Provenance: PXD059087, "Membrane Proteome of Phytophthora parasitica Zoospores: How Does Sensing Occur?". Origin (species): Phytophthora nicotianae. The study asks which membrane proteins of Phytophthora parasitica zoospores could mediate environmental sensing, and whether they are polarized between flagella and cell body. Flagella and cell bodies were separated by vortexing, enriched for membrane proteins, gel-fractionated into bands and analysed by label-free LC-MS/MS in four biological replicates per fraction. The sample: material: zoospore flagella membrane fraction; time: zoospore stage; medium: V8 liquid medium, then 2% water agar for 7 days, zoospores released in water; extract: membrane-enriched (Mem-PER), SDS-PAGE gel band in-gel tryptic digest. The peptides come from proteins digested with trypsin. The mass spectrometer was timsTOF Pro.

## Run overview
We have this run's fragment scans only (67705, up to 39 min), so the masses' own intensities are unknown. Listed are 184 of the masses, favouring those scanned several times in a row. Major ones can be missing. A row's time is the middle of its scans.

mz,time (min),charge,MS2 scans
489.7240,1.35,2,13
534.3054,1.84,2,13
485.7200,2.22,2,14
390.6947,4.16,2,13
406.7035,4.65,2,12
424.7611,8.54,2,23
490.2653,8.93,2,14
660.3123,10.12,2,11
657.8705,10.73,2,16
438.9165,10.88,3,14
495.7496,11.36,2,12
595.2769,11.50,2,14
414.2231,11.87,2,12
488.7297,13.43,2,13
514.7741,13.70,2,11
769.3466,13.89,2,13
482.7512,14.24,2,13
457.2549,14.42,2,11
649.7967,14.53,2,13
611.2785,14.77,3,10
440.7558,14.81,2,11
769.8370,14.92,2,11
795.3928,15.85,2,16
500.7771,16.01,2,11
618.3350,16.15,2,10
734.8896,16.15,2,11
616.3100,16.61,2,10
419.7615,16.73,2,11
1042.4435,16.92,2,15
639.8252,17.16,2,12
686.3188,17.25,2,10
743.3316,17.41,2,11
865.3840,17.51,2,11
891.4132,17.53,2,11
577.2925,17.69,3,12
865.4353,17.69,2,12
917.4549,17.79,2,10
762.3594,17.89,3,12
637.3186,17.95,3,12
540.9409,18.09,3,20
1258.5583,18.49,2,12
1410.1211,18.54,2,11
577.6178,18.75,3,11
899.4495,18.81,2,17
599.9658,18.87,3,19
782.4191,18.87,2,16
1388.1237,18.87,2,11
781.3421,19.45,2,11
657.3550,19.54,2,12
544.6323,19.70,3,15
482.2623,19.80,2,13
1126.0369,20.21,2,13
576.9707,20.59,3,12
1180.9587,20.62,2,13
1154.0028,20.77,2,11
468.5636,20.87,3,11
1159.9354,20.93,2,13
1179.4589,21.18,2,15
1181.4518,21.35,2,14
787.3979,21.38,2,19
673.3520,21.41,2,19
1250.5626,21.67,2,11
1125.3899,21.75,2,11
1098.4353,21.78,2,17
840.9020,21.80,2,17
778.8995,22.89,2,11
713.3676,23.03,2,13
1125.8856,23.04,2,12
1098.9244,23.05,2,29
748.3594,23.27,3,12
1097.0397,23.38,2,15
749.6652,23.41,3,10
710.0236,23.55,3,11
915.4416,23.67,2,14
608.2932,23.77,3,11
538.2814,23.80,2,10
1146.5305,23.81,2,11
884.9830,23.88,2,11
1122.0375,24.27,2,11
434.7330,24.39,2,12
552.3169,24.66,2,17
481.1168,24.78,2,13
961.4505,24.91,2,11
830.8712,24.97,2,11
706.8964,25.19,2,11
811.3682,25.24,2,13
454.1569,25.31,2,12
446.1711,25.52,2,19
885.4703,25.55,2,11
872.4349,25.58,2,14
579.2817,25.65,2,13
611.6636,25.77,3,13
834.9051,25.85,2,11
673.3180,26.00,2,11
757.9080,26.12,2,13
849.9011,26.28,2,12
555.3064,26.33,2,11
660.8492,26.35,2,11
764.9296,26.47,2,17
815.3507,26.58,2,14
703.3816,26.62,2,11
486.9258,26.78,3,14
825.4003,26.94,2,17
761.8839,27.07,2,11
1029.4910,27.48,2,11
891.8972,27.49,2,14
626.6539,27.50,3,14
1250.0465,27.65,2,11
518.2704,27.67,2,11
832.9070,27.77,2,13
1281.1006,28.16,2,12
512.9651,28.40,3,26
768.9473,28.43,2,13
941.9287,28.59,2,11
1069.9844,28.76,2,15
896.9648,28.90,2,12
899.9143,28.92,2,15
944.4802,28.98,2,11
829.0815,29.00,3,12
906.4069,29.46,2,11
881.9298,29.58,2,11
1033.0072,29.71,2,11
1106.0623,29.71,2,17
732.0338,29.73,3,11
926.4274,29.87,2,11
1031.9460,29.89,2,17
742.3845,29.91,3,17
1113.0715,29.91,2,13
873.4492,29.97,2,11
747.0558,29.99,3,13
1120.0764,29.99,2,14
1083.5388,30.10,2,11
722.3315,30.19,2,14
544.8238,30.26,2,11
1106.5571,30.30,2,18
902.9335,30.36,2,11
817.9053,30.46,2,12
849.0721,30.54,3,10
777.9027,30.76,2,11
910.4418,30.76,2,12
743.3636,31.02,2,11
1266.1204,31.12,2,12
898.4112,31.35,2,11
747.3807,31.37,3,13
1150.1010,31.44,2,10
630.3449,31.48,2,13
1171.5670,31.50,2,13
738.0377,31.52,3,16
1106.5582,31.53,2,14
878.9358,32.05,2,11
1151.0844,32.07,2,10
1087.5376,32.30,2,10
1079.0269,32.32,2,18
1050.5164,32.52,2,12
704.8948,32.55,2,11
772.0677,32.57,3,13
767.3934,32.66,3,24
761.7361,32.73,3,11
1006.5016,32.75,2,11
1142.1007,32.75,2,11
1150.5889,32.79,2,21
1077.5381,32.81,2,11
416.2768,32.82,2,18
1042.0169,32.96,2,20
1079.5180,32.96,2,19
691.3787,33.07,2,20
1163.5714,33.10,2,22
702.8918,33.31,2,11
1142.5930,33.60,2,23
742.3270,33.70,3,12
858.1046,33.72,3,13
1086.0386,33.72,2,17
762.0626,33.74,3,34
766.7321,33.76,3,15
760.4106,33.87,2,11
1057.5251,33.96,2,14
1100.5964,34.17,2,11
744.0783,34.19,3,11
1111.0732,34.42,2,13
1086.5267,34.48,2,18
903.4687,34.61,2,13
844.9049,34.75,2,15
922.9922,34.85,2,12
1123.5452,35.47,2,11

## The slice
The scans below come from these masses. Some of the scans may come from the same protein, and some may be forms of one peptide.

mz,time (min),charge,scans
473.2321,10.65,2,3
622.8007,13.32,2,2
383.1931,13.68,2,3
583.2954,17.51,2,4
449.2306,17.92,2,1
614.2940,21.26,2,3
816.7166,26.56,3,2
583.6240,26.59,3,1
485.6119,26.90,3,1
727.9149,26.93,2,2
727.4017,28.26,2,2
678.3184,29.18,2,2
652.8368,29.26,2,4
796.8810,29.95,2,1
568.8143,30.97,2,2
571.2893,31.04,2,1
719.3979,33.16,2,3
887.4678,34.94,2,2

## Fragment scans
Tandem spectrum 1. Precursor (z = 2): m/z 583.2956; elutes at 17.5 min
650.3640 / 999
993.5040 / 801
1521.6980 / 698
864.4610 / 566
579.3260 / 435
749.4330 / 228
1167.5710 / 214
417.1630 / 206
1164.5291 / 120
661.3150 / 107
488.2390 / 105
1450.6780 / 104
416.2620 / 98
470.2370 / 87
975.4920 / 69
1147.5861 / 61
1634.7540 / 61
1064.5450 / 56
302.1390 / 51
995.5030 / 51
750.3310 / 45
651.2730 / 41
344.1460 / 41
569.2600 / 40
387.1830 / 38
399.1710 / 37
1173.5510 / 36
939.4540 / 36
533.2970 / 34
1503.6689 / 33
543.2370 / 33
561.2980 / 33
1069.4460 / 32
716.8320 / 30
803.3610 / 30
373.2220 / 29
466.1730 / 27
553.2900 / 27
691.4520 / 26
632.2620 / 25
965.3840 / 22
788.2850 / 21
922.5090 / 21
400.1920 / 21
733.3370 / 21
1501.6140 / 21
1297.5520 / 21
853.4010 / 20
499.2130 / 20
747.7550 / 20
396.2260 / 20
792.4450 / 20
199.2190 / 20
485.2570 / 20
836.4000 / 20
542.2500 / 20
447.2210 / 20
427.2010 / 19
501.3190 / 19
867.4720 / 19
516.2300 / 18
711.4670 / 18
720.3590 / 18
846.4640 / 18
Explained peaks:
mz,ion
416.2620,y4
579.3260,y5
650.3640,y6
749.4330,y7
864.4610,y8
993.5040,y9
1064.5450,y10
302.1390,b3
417.1630,b4
516.2300,b5
750.3310,b7
975.4920,y9-18
569.2600,b6-18
803.3610,b8-18
488.2390,a5
344.1460,internal EDV
Putative peptide: TAEDVAYAVAR
How sure: confident

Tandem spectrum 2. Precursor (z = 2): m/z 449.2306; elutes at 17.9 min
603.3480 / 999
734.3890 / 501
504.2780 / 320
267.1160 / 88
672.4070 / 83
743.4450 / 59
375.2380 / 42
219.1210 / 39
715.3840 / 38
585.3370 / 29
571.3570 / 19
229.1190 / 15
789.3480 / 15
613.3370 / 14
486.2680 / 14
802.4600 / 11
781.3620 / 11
Explained peaks:
mz,ion
375.2380,y3
504.2780,y4
603.3480,y5
734.3890,y6
486.2680,y4-18
585.3370,y5-18
267.1160,a2
229.1190,internal VE
Putative peptide: YMVELSR
How sure: confident

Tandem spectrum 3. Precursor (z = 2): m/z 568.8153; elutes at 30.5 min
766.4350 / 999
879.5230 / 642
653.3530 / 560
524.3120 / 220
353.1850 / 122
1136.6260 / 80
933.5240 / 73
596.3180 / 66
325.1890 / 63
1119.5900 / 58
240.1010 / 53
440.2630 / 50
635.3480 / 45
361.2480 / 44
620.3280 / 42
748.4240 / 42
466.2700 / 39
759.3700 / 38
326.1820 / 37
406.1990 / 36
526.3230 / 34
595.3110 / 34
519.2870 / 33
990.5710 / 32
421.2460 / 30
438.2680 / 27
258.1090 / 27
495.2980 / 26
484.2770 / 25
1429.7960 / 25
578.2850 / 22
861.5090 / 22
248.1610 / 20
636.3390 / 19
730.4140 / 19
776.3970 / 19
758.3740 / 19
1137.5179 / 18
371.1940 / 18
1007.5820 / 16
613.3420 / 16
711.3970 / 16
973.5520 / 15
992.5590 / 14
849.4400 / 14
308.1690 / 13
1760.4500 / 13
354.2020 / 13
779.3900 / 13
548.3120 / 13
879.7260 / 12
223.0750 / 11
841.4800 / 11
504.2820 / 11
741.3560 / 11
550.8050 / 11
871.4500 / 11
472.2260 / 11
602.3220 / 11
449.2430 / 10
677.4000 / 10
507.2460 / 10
Explained peaks:
mz,ion
248.1610,y2
361.2480,y3
524.3120,y4
653.3530,y5
766.4350,y6
879.5230,y7
440.2630,y7^2+
1007.5820,y8
258.1090,b2
371.1940,b3
484.2770,b4
776.3970,b6
635.3480,y5-18
748.4240,y6-18
861.5090,y7-18
240.1010,b2-18
353.1850,b3-18
466.2700,b4-18
595.3110,b5-18
758.3740,b6-18
759.3700,b6-17
871.4500,b7-18
1136.6260,precursor
406.1990,internal LEY
507.2460,internal EYLT
519.2870,internal ILEY
Putative peptide: EQILEYLTK
How sure: confident

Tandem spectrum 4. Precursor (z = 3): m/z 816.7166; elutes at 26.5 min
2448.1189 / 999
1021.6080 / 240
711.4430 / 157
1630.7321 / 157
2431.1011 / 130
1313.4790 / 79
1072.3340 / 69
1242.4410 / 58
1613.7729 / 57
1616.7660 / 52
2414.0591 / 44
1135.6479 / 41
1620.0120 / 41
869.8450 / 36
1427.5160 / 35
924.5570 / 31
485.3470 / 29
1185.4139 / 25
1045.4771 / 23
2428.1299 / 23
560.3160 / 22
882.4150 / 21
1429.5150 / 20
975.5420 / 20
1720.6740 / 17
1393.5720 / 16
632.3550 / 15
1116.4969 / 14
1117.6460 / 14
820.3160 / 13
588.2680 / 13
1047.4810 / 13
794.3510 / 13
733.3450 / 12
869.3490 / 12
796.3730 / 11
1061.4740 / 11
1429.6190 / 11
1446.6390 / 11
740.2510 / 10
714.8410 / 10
Explained peaks:
mz,ion
485.3470,y4
711.4430,y6
924.5570,y8
1021.6080,y9
1135.6479,y10
632.3550,y12^2+
740.2510,b6
1072.3340,b9
1185.4139,b10
1242.4410,b11
1313.4790,b12
1427.5160,b13
869.3490,b16^2+
1117.6460,y10-18
1720.6740,b16-17
2448.1189,precursor
Putative peptide: C(pyrocam)ELC(cam)GHC(cam)GDLGANPNVPEPLKK
How sure: unlikely

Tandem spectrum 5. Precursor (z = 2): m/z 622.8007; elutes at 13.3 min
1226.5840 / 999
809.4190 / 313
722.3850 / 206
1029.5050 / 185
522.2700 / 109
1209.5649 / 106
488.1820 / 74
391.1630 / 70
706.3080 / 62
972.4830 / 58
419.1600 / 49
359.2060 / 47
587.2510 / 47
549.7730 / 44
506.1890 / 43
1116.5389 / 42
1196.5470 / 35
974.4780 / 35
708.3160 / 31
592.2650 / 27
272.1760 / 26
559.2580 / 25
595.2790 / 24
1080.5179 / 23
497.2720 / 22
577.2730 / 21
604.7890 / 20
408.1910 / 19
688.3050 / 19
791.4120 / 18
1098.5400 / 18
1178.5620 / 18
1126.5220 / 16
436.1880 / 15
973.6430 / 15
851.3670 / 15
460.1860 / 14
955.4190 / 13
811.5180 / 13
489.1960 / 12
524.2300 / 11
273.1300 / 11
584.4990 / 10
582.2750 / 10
Explained peaks:
mz,ion
272.1760,y2
359.2060,y3
522.2700,y4
722.3850,y6
809.4190,y7
972.4830,y8
1029.5050,y9
1116.5389,y10
436.1880,b4
791.4120,y7-18
549.7730,y10-18^2+
419.1600,b4-17
506.1890,b5-17
706.3080,b7-17
955.4190,b9-18
408.1910,a4
Putative peptide: QSGYSVTYSPR
How sure: confident

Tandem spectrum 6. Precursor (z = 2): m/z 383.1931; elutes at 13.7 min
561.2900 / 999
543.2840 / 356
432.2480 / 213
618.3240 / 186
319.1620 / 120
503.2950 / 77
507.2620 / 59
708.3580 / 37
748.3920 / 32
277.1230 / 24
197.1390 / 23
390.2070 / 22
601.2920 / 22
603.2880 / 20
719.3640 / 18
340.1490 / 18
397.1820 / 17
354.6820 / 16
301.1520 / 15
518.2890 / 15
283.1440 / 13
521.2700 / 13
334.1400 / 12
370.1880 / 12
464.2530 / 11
Explained peaks:
mz,ion
319.1620,y3
432.2480,y4
561.2900,y5
708.3580,y6
354.6820,y6^2+
334.1400,b3
301.1520,y3-18
543.2840,y5-18
Putative peptide: GFEIDGK
How sure: confident

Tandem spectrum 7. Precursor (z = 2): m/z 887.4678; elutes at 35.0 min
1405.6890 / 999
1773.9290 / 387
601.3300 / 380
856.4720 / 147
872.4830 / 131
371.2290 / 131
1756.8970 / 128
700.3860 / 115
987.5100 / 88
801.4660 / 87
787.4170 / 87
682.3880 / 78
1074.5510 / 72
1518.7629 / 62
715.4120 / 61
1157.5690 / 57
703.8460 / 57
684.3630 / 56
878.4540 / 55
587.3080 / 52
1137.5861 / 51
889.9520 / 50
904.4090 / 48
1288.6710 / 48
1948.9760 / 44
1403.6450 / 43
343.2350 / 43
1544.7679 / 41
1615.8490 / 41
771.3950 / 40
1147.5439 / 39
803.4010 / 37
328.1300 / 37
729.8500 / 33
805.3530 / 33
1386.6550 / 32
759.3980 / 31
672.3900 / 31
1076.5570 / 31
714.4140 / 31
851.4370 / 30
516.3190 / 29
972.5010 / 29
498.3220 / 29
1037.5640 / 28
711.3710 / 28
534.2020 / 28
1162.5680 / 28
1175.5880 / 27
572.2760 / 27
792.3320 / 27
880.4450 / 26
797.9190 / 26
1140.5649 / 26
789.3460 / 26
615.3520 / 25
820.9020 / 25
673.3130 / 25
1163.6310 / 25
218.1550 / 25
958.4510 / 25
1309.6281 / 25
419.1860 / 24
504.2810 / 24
Explained peaks:
mz,ion
516.3190,y5
872.4830,y8
987.5100,y9
1074.5510,y10
1288.6710,y12
1615.8490,y15
371.2290,b4
587.3080,b6
700.3860,b7
787.4170,b8
1386.6550,y13-17
343.2350,a4
672.3900,a7
878.4540,precursor-18^2+
1773.9290,precursor
Putative peptide: ASVLDTLSDDQIANLAK
How sure: confident

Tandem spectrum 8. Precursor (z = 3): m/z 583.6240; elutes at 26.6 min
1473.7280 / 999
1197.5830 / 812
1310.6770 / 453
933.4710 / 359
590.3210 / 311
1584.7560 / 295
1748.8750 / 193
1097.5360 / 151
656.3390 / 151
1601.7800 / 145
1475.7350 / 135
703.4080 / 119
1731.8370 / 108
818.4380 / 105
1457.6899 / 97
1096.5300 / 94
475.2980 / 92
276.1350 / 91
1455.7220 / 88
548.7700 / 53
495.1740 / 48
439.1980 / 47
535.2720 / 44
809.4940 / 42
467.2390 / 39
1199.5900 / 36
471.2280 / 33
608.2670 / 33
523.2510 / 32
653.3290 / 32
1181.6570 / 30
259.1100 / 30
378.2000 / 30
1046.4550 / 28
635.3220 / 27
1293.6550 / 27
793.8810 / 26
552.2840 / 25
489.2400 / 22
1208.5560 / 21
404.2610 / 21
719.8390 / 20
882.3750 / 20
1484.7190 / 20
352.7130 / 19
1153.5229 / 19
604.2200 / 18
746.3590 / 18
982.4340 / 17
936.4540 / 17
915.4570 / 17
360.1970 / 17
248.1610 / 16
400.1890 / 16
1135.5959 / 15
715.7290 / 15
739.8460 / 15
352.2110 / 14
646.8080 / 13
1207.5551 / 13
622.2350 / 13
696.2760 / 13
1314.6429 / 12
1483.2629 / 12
Explained peaks:
mz,ion
404.2610,y3
475.2980,y4
590.3210,y5
703.4080,y6
352.2110,y6^2+
818.4380,y7
933.4710,y8
467.2390,y8^2+
1096.5300,y9
548.7700,y9^2+
1197.5830,y10
1310.6770,y11
1473.7280,y12
1601.7800,y13
276.1350,b2
439.1980,b3
552.2840,b4
653.3290,b5
1046.4550,b8
915.4570,y8-18
1293.6550,y11-17
1455.7220,y12-18
1584.7560,y13-17
259.1100,b2-17
635.3220,b5-18
495.1740,internal TYDD
Putative peptide: FQYLTYDDIDATKR
How sure: confident

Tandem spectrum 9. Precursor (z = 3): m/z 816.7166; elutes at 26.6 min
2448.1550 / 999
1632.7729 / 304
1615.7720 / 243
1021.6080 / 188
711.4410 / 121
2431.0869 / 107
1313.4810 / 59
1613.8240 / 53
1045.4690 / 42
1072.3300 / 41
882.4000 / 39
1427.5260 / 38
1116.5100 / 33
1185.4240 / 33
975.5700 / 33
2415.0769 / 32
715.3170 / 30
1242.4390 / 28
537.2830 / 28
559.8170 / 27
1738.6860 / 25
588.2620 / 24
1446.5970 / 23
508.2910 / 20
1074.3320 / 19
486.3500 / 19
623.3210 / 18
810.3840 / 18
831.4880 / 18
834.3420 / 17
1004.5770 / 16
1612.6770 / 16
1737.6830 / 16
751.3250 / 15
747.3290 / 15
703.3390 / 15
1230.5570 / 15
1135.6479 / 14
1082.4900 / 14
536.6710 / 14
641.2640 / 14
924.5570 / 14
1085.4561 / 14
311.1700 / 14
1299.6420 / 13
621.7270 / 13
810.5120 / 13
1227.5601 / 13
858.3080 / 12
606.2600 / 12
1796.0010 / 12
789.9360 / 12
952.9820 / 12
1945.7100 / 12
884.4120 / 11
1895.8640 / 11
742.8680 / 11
Explained peaks:
mz,ion
711.4410,y6
810.5120,y7
924.5570,y8
1021.6080,y9
1135.6479,y10
1072.3300,b9
536.6710,b9^2+
1185.4240,b10
1242.4390,b11
621.7270,b11^2+
1313.4810,b12
1427.5260,b13
1737.6830,b16
1004.5770,y9-17
559.8170,y10-17^2+
311.1700,internal PNV
1738.6860,b16 iso1
Putative peptide: C(pyrocam)ELC(cam)GHC(cam)GDLGANPNVPEPLKK
How sure: unlikely

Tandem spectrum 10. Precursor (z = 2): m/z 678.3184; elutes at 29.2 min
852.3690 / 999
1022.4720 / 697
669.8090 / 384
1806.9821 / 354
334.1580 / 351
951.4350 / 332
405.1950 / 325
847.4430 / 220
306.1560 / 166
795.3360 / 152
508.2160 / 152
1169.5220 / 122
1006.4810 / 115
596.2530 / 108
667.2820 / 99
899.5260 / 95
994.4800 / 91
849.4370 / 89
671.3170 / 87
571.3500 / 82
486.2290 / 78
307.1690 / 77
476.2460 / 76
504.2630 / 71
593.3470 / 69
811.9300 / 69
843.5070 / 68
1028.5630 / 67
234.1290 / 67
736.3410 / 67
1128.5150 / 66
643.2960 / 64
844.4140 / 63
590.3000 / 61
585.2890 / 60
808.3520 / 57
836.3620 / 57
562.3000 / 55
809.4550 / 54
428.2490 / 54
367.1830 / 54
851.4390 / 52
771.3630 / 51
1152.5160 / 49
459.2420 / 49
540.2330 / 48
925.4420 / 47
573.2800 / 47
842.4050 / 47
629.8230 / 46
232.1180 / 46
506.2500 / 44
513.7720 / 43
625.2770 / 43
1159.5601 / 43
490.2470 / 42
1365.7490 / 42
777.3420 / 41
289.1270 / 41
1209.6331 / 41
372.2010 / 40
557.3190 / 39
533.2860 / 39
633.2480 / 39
Explained peaks:
mz,ion
596.2530,y4
667.2820,y5
795.3360,y7
852.3690,y8
951.4350,y9
1022.4720,y10
1169.5220,y11
334.1580,b2
405.1950,b3
504.2630,b4
506.2500,b10^2+
1152.5160,y11-17
671.3170,b7-18
306.1560,a2
669.8090,precursor-17^2+
Putative peptide: WFAVGGAAHNYY
How sure: confident

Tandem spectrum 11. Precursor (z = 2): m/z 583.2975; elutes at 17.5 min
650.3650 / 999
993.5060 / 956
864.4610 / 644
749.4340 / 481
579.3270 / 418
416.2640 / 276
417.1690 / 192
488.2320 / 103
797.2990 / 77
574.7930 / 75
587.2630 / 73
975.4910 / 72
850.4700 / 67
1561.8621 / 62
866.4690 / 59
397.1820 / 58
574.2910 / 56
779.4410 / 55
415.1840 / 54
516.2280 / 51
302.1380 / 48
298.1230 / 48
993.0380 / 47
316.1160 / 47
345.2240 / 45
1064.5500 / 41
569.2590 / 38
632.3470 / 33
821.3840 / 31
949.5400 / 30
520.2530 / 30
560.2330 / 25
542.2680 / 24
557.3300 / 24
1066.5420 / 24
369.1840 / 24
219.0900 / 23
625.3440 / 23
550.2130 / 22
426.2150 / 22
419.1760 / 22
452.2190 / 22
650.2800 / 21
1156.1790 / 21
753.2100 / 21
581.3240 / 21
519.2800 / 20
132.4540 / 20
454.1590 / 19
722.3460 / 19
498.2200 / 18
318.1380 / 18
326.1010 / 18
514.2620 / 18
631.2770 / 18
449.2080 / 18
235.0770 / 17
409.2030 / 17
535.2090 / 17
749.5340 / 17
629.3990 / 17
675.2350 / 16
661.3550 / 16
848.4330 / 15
The same precursor as scan 1 and at about the same time. Shared peaks include scan 1's b5, y4, y5, y6, y7, y8, y9 and y10.
Explained peaks:
mz,ion
345.2240,y3
416.2640,y4
579.3270,y5
650.3650,y6
749.4340,y7
864.4610,y8
993.5060,y9
1064.5500,y10
302.1380,b3
417.1690,b4
516.2280,b5
587.2630,b6
821.3840,b8
975.4910,y9-18
498.2200,b5-18
569.2590,b6-18
574.2910,precursor-18^2+
574.7930,precursor-17^2+
316.1160,internal AED
415.1840,internal AEDV
449.2080,internal DVAY
Putative peptide: TAEDVAYAVAR
How sure: confident

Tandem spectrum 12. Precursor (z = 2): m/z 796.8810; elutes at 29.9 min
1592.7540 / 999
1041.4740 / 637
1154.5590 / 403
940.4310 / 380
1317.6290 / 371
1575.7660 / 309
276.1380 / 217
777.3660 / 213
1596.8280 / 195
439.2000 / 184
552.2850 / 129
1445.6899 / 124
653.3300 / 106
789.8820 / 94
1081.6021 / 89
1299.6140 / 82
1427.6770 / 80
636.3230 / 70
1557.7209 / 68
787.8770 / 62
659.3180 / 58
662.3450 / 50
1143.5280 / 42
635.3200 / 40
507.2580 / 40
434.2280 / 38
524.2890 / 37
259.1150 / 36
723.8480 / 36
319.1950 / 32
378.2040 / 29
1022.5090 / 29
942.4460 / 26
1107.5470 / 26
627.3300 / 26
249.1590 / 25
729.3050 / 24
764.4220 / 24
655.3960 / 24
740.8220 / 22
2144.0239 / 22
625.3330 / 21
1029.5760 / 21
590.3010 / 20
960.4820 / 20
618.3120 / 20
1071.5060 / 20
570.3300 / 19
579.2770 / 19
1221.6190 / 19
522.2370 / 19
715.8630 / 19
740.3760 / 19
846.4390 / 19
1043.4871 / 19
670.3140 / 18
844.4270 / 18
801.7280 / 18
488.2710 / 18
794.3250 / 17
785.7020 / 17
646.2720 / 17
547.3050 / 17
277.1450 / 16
Compared with scan 8, the neutral mass is about 156.10 Da lighter. The peaks in common include that scan's b2, b3, b4 and b5. Shifted by that mass: scan 8's y4 to 319.1950 (y3 here), y5 to 434.2280 (y4 here), y6 to 547.3050 (y5 here), y7 to 662.3450 (y6 here), y8 to 777.3660 (y7 here).
Explained peaks:
mz,ion
319.1950,y3
434.2280,y4
547.3050,y5
662.3450,y6
777.3660,y7
940.4310,y8
1041.4740,y9
1154.5590,y10
1317.6290,y11
659.3180,y11^2+
1445.6899,y12
276.1380,b2
439.2000,b3
552.2850,b4
653.3300,b5
1299.6140,y11-18
1427.6770,y12-18
635.3200,b5-18
524.2890,a4
787.8770,precursor-18^2+
1592.7540,precursor
378.2040,internal YLT
Putative peptide: FQYLTYDDIDATK
How sure: confident

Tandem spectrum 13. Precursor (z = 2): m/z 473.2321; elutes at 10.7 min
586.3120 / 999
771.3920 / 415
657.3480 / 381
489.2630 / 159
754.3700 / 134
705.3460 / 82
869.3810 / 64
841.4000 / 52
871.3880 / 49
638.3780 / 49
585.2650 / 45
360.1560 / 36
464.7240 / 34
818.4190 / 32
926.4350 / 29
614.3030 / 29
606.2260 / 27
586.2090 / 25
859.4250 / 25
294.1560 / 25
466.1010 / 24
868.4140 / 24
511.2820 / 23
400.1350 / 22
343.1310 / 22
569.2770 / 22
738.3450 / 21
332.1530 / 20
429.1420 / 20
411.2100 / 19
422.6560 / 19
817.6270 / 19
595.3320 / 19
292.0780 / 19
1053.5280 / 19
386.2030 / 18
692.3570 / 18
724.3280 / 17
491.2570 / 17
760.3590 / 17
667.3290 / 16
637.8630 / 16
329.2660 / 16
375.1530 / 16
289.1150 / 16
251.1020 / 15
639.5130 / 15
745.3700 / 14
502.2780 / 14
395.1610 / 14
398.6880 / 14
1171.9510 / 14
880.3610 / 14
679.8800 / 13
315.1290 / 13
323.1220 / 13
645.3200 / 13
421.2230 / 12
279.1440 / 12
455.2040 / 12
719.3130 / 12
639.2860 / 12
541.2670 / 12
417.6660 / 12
Explained peaks:
mz,ion
489.2630,y3
586.3120,y4
657.3480,y5
771.3920,y6
386.2030,y6^2+
289.1150,b3
360.1560,b4
569.2770,y4-17
754.3700,y6-17
841.4000,y7-17
343.1310,b4-17
464.7240,precursor-17^2+
Putative peptide: SSNAPWQR
How sure: probable

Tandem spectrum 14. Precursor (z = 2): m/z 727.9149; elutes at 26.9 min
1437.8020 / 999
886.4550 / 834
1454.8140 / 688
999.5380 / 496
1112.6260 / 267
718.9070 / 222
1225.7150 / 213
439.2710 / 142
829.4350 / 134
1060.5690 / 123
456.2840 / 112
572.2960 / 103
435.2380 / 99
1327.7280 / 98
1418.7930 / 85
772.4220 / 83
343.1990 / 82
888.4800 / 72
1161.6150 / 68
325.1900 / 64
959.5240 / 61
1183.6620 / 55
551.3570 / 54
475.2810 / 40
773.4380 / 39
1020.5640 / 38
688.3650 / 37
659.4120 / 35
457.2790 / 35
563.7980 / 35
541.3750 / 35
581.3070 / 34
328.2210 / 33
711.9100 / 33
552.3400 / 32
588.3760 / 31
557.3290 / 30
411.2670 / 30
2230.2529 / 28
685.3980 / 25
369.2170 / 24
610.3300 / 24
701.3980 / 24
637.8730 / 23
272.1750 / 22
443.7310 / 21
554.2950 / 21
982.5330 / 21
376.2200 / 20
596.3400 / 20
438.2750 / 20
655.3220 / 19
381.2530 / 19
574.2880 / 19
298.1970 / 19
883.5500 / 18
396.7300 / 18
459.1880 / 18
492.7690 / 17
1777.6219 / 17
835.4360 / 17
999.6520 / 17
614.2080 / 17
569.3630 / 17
Explained peaks:
mz,ion
272.1750,y2
435.2380,y3
572.2960,y4
772.4220,y6
829.4350,y7
886.4550,y8
443.7310,y8^2+
999.5380,y9
1112.6260,y10
1225.7150,y11
343.1990,b3
456.2840,b4
569.3630,b5
1183.6620,b11
325.1900,b3-18
438.2750,b4-18
551.3570,b5-18
552.3400,b5-17
541.3750,a5
718.9070,precursor-18^2+
1454.8140,precursor
Putative peptide: QTLLLGGSIHYPR
How sure: confident

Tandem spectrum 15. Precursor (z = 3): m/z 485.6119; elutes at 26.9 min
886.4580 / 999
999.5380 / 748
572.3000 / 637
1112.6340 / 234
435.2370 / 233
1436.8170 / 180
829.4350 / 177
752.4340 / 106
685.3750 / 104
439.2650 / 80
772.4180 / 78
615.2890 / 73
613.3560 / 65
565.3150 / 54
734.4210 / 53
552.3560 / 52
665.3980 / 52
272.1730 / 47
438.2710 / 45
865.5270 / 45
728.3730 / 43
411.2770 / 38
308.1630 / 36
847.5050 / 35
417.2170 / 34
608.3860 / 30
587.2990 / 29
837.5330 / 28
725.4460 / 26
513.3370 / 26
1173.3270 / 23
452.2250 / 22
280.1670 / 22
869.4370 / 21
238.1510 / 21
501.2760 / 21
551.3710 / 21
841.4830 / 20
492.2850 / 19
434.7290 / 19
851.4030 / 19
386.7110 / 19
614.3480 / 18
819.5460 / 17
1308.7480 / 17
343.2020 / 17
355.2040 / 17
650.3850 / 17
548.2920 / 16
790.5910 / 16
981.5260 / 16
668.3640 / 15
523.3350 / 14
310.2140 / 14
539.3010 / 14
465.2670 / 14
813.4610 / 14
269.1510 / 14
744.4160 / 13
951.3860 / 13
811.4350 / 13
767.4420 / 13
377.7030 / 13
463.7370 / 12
Same neutral mass as scan 14, at another charge and at about the same time. Shared peaks include scan 14's y2, y3, y4, y6, y7, y8, y9 and y10.
Explained peaks:
mz,ion
272.1730,y2
435.2370,y3
572.3000,y4
685.3750,y5
772.4180,y6
386.7110,y6^2+
829.4350,y7
886.4580,y8
999.5380,y9
1112.6340,y10
613.3560,y11^2+
343.2020,b3
668.3640,y5-17
377.7030,y6-18^2+
811.4350,y7-18
869.4370,y8-17
434.7290,y8-18^2+
981.5260,y9-18
548.2920,y10-17^2+
1308.7480,y12-18
438.2710,b4-18
439.2650,b4-17
608.3860,b6-18
665.3980,b7-18
752.4340,b8-18
865.5270,b9-18
Putative peptide: QTLLLGGSIHYPR
How sure: confident

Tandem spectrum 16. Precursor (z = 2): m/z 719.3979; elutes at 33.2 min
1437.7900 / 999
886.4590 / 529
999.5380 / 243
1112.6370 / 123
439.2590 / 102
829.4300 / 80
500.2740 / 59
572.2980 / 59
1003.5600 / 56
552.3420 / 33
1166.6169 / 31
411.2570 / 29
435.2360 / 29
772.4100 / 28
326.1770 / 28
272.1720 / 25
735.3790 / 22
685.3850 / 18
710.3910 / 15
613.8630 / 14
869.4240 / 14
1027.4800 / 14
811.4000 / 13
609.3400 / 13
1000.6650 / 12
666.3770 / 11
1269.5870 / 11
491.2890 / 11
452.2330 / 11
Compared with scan 15, the neutral mass is about 17.03 Da lighter. Recurring here: that scan's y3, y4, y5, y6, y7, y8, y9 and y10. Shifted by that mass: scan 15's b3 to 326.1770.
Explained peaks:
mz,ion
272.1720,y2
435.2360,y3
572.2980,y4
685.3850,y5
772.4100,y6
829.4300,y7
886.4590,y8
999.5380,y9
500.2740,y9^2+
1112.6370,y10
326.1770,b3
439.2590,b4
552.3420,b5
666.3770,b7
1003.5600,b10
1166.6169,b11
869.4240,y8-17
710.3910,precursor-18^2+
1437.7900,precursor
Putative peptide: (pyro)-QTLLLGGSIHYPR
How sure: confident

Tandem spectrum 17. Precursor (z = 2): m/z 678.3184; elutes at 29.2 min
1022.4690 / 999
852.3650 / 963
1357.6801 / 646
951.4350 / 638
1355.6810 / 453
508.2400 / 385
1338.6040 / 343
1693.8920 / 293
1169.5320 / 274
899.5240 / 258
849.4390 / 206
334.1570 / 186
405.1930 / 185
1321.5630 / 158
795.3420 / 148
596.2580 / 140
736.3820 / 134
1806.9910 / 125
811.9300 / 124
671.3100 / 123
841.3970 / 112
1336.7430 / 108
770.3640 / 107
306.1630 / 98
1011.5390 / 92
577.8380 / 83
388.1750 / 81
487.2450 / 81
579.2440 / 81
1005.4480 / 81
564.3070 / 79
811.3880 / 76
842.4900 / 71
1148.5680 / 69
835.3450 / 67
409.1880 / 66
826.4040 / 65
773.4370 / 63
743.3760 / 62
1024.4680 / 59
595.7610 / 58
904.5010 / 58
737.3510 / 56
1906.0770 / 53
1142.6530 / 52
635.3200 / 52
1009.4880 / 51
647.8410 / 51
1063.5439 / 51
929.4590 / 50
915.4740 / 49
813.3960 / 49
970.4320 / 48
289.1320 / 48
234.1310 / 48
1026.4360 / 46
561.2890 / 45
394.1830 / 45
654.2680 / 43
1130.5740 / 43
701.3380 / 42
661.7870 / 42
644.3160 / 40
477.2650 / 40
The same precursor as scan 10 and at about the same time. Recurring here: scan 10's b2, b3, y7, y8, y9, y10 and y11.
Explained peaks:
mz,ion
795.3420,y7
852.3650,y8
951.4350,y9
1022.4690,y10
1169.5320,y11
334.1570,b2
405.1930,b3
561.2890,b5
835.3450,y8-17
1005.4480,y10-17
306.1630,a2
394.1830,internal AAHN
Putative peptide: WFAVGGAAHNYY
How sure: confident

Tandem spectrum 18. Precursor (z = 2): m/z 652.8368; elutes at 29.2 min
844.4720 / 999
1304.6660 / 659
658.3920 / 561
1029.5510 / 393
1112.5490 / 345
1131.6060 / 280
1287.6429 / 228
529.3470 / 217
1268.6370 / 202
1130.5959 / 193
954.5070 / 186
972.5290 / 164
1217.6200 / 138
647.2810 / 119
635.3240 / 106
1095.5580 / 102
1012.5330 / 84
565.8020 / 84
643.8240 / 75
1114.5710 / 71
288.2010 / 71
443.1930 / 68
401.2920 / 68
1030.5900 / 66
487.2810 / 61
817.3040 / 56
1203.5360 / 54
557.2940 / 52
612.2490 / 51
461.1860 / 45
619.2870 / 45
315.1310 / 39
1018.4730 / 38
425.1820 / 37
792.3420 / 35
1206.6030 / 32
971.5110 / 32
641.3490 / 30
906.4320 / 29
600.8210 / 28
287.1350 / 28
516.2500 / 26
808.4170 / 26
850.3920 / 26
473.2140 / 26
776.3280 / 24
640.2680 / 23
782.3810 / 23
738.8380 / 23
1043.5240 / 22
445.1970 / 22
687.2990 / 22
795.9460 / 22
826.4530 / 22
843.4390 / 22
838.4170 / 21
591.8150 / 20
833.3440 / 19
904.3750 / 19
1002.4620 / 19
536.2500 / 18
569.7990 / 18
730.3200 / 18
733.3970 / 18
Explained peaks:
mz,ion
288.2010,y2
401.2920,y3
529.3470,y4
658.3920,y5
844.4720,y6
972.5290,y7
1029.5510,y8
1130.5959,y9
565.8020,y9^2+
1217.6200,y10
647.2810,b6
776.3280,b7
904.3750,b8
826.4530,y6-18
954.5070,y7-18
1012.5330,y8-17
557.2940,y9-17^2+
315.1310,b4-18
443.1930,b5-18
1112.5490,b10-18
619.2870,a6
643.8240,precursor-18^2+
1304.6660,precursor
287.1350,internal TGQ
473.2140,internal TGQW
Putative peptide: SSTGQWEQLLR
How sure: confident

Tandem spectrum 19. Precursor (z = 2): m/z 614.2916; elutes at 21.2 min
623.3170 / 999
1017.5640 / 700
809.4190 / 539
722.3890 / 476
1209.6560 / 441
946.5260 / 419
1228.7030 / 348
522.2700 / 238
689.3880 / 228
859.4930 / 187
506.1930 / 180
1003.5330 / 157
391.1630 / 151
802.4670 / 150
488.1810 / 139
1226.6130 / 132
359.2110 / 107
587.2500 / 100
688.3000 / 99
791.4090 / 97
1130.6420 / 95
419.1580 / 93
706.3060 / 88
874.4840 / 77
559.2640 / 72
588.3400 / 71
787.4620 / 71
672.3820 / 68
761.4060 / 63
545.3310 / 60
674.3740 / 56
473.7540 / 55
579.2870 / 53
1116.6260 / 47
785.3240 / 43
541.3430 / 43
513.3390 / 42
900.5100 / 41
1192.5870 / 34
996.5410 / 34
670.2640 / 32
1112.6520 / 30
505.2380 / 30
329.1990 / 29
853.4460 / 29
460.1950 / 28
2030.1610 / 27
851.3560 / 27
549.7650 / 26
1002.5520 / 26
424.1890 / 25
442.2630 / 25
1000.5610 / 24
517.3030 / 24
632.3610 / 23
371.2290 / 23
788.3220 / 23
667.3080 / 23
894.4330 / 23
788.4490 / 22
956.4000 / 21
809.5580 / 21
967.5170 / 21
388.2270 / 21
Relative to scan 5, the neutral mass is about 17.02 Da lighter. Recurring here: scan 5's y4, y6 and y7.
Explained peaks:
mz,ion
522.2700,y4
623.3170,y5
722.3890,y6
809.4190,y7
419.1580,b4
506.1930,b5
706.3060,b7
956.4000,b9
505.2380,y4-17
791.4090,y7-18
549.7650,y10-18^2+
488.1810,b5-18
587.2500,b6-18
688.3000,b7-18
851.3560,b8-18
391.1630,a4
Putative peptide: (pyro)-QSGYSVTYSPR
How sure: confident
Likely co-fragmented peptide: QPSQLELDVAK (2+, m/z 614.33): y5 545.3310, y6 674.3740, y7 787.4620, y9 1002.5520

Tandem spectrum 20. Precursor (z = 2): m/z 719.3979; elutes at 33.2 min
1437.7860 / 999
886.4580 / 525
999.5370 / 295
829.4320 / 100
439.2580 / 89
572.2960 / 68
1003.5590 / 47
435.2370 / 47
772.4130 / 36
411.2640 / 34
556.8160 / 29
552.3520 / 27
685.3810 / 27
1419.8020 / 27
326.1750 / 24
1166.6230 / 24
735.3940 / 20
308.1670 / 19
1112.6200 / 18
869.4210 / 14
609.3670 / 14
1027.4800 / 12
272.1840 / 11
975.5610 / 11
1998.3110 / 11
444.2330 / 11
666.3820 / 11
Same precursor as scan 16 and at about the same time. The peaks in common include scan 16's y3, y4, y5, y6, y7, y8, y9 and y10.
Explained peaks:
mz,ion
435.2370,y3
572.2960,y4
685.3810,y5
772.4130,y6
829.4320,y7
886.4580,y8
999.5370,y9
1112.6200,y10
556.8160,y10^2+
326.1750,b3
439.2580,b4
609.3670,b6
666.3820,b7
1003.5590,b10
1166.6230,b11
869.4210,y8-17
411.2640,a4
975.5610,a10
1437.7860,precursor
Putative peptide: (pyro)-QTLLLGGSIHYPR
How sure: confident

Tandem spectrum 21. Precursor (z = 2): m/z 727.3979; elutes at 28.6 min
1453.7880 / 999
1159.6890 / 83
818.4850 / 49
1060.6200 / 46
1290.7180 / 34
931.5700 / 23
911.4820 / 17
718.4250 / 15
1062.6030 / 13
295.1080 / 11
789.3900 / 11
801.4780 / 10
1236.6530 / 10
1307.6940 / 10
Compared with scan 2, the neutral mass is about 556.33 Da heavier. Moved by the same mass: scan 2's y3 to 931.5700 (y8 here), y4 to 1060.6200 (y9 here), y5 to 1159.6890 (y10 here), y6 to 1290.7180 (y11 here).
Explained peaks:
mz,ion
818.4850,y7
931.5700,y8
1060.6200,y9
1159.6890,y10
1290.7180,y11
295.1080,b2
1236.6530,b10
1307.6940,b11
1453.7880,precursor
Putative peptide: YMVELSRPFLAK
How sure: confident

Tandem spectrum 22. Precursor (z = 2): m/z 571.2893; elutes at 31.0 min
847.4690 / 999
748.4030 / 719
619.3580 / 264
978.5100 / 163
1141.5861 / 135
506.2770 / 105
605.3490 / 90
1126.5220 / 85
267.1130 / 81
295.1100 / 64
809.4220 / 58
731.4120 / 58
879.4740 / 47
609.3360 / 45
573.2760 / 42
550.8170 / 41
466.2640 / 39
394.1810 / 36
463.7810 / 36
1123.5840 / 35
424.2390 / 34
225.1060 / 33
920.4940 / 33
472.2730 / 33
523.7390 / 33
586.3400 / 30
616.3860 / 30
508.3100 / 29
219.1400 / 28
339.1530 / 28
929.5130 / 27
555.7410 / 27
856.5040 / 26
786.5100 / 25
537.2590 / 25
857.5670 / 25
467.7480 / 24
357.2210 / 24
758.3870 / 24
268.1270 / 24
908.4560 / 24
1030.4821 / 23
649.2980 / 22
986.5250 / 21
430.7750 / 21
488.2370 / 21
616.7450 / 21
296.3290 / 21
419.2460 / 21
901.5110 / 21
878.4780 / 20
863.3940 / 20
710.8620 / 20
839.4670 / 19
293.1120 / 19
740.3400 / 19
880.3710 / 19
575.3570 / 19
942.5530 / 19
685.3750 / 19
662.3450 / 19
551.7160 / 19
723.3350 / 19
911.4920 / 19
Against scan 2, the neutral mass is about 244.12 Da heavier. Moved by the same mass: scan 2's y3 to 619.3580 (y5 here), y4 to 748.4030 (y6 here), y5 to 847.4690 (y7 here), y6 to 978.5100 (y8 here).
Explained peaks:
mz,ion
419.2460,y3
506.2770,y4
619.3580,y5
748.4030,y6
847.4690,y7
424.2390,y7^2+
978.5100,y8
295.1100,b2
394.1810,b3
723.3350,b6
267.1130,a2
Putative peptide: YMVELSRPF
How sure: confident

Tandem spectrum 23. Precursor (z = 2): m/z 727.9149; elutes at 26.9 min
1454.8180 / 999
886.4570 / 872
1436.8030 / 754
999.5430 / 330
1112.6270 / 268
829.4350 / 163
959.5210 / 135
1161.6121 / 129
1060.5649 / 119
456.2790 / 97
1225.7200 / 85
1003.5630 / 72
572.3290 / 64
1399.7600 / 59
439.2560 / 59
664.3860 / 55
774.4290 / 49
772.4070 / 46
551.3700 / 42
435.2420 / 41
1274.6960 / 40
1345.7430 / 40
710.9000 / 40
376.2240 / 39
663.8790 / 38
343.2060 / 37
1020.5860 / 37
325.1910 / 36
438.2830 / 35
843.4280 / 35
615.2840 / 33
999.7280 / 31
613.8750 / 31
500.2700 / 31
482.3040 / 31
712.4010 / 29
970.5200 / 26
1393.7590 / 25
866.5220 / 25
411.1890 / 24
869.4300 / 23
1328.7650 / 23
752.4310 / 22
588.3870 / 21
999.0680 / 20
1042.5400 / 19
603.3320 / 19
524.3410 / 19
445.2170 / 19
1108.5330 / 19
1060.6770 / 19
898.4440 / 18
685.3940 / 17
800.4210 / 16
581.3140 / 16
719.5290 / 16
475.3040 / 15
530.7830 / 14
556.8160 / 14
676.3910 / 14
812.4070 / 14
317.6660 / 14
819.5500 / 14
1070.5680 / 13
The same precursor as scan 14 and at about the same time. Recurring here: that scan's b4, y3, y6, y7, y8, y9, y10 and y11.
Explained peaks:
mz,ion
435.2420,y3
772.4070,y6
829.4350,y7
886.4570,y8
999.5430,y9
500.2700,y9^2+
1112.6270,y10
556.8160,y10^2+
1225.7200,y11
663.8790,y12^2+
456.2790,b4
1020.5860,b10
812.4070,y7-17
869.4300,y8-17
325.1910,b3-18
439.2560,b4-17
752.4310,b8-18
1003.5630,b10-17
1454.8180,precursor
664.3860,y12^2+ iso1
Putative peptide: QTLLLGGSIHYPR
How sure: confident

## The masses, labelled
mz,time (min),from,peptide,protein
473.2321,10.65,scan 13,SSNAPWQR,Beta-galactosidase (A0A0W8AXP5)
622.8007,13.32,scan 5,QSGYSVTYSPR,Beta-galactosidase (A0A0W8AXP5)
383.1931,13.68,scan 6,GFEIDGK,Beta-galactosidase (A0A0W8AXP5)
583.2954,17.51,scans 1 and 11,TAEDVAYAVAR,Beta-galactosidase (A0A0W8AXP5)
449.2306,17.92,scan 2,YMVELSR,Beta-galactosidase (A0A0W8AXP5)
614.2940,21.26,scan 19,(pyro)-QSGYSVTYSPR,Beta-galactosidase (A0A0W8AXP5)
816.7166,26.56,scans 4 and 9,C(pyrocam)ELC(cam)GHC(cam)GDLGANPNVPEPLKK (only a guess),"Uncharacterized protein (W2N3T8), if the peptide is right"
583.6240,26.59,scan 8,FQYLTYDDIDATKR,Beta-galactosidase (A0A0W8AXP5)
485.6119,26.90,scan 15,QTLLLGGSIHYPR,Beta-galactosidase (A0A0W8AXP5)
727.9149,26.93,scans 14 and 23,QTLLLGGSIHYPR,Beta-galactosidase (A0A0W8AXP5)
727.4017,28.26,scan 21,YMVELSRPFLAK,Beta-galactosidase (A0A0W8AXP5)
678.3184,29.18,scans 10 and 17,WFAVGGAAHNYY,Beta-galactosidase (A0A0W8AXP5)
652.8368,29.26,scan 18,SSTGQWEQLLR,Beta-galactosidase (A0A0W8AXP5)
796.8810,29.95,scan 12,FQYLTYDDIDATK,Beta-galactosidase (A0A0W8AXP5)
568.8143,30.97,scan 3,EQILEYLTK,Uncharacterized protein (W2N3T8)
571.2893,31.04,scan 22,YMVELSRPF,Beta-galactosidase (A0A0W8AXP5)
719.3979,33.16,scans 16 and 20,(pyro)-QTLLLGGSIHYPR,Beta-galactosidase (A0A0W8AXP5)
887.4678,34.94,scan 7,ASVLDTLSDDQIANLAK,Uncharacterized protein (W2N3T8)

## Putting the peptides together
- Scans 1, 2, 5, 6, 8, 10, 11, 12, 13, 14, 15, 16, 17, 18, 19, 20, 21, 22 and 23: 12 peptides of Beta-galactosidase (AM587_10015979, A0A0W8AXP5). These scans cover residues 1582-1637, 1716-1723, 1731-1742 and 1842-1864 of its 2334 residues.
- Scans 3 and 7: 2 peptides of Uncharacterized protein (L914_11243, W2N3T8). These scans cover residues 409-425 and 450-458 of its 543 residues. Scans 4 and 9 may belong here too.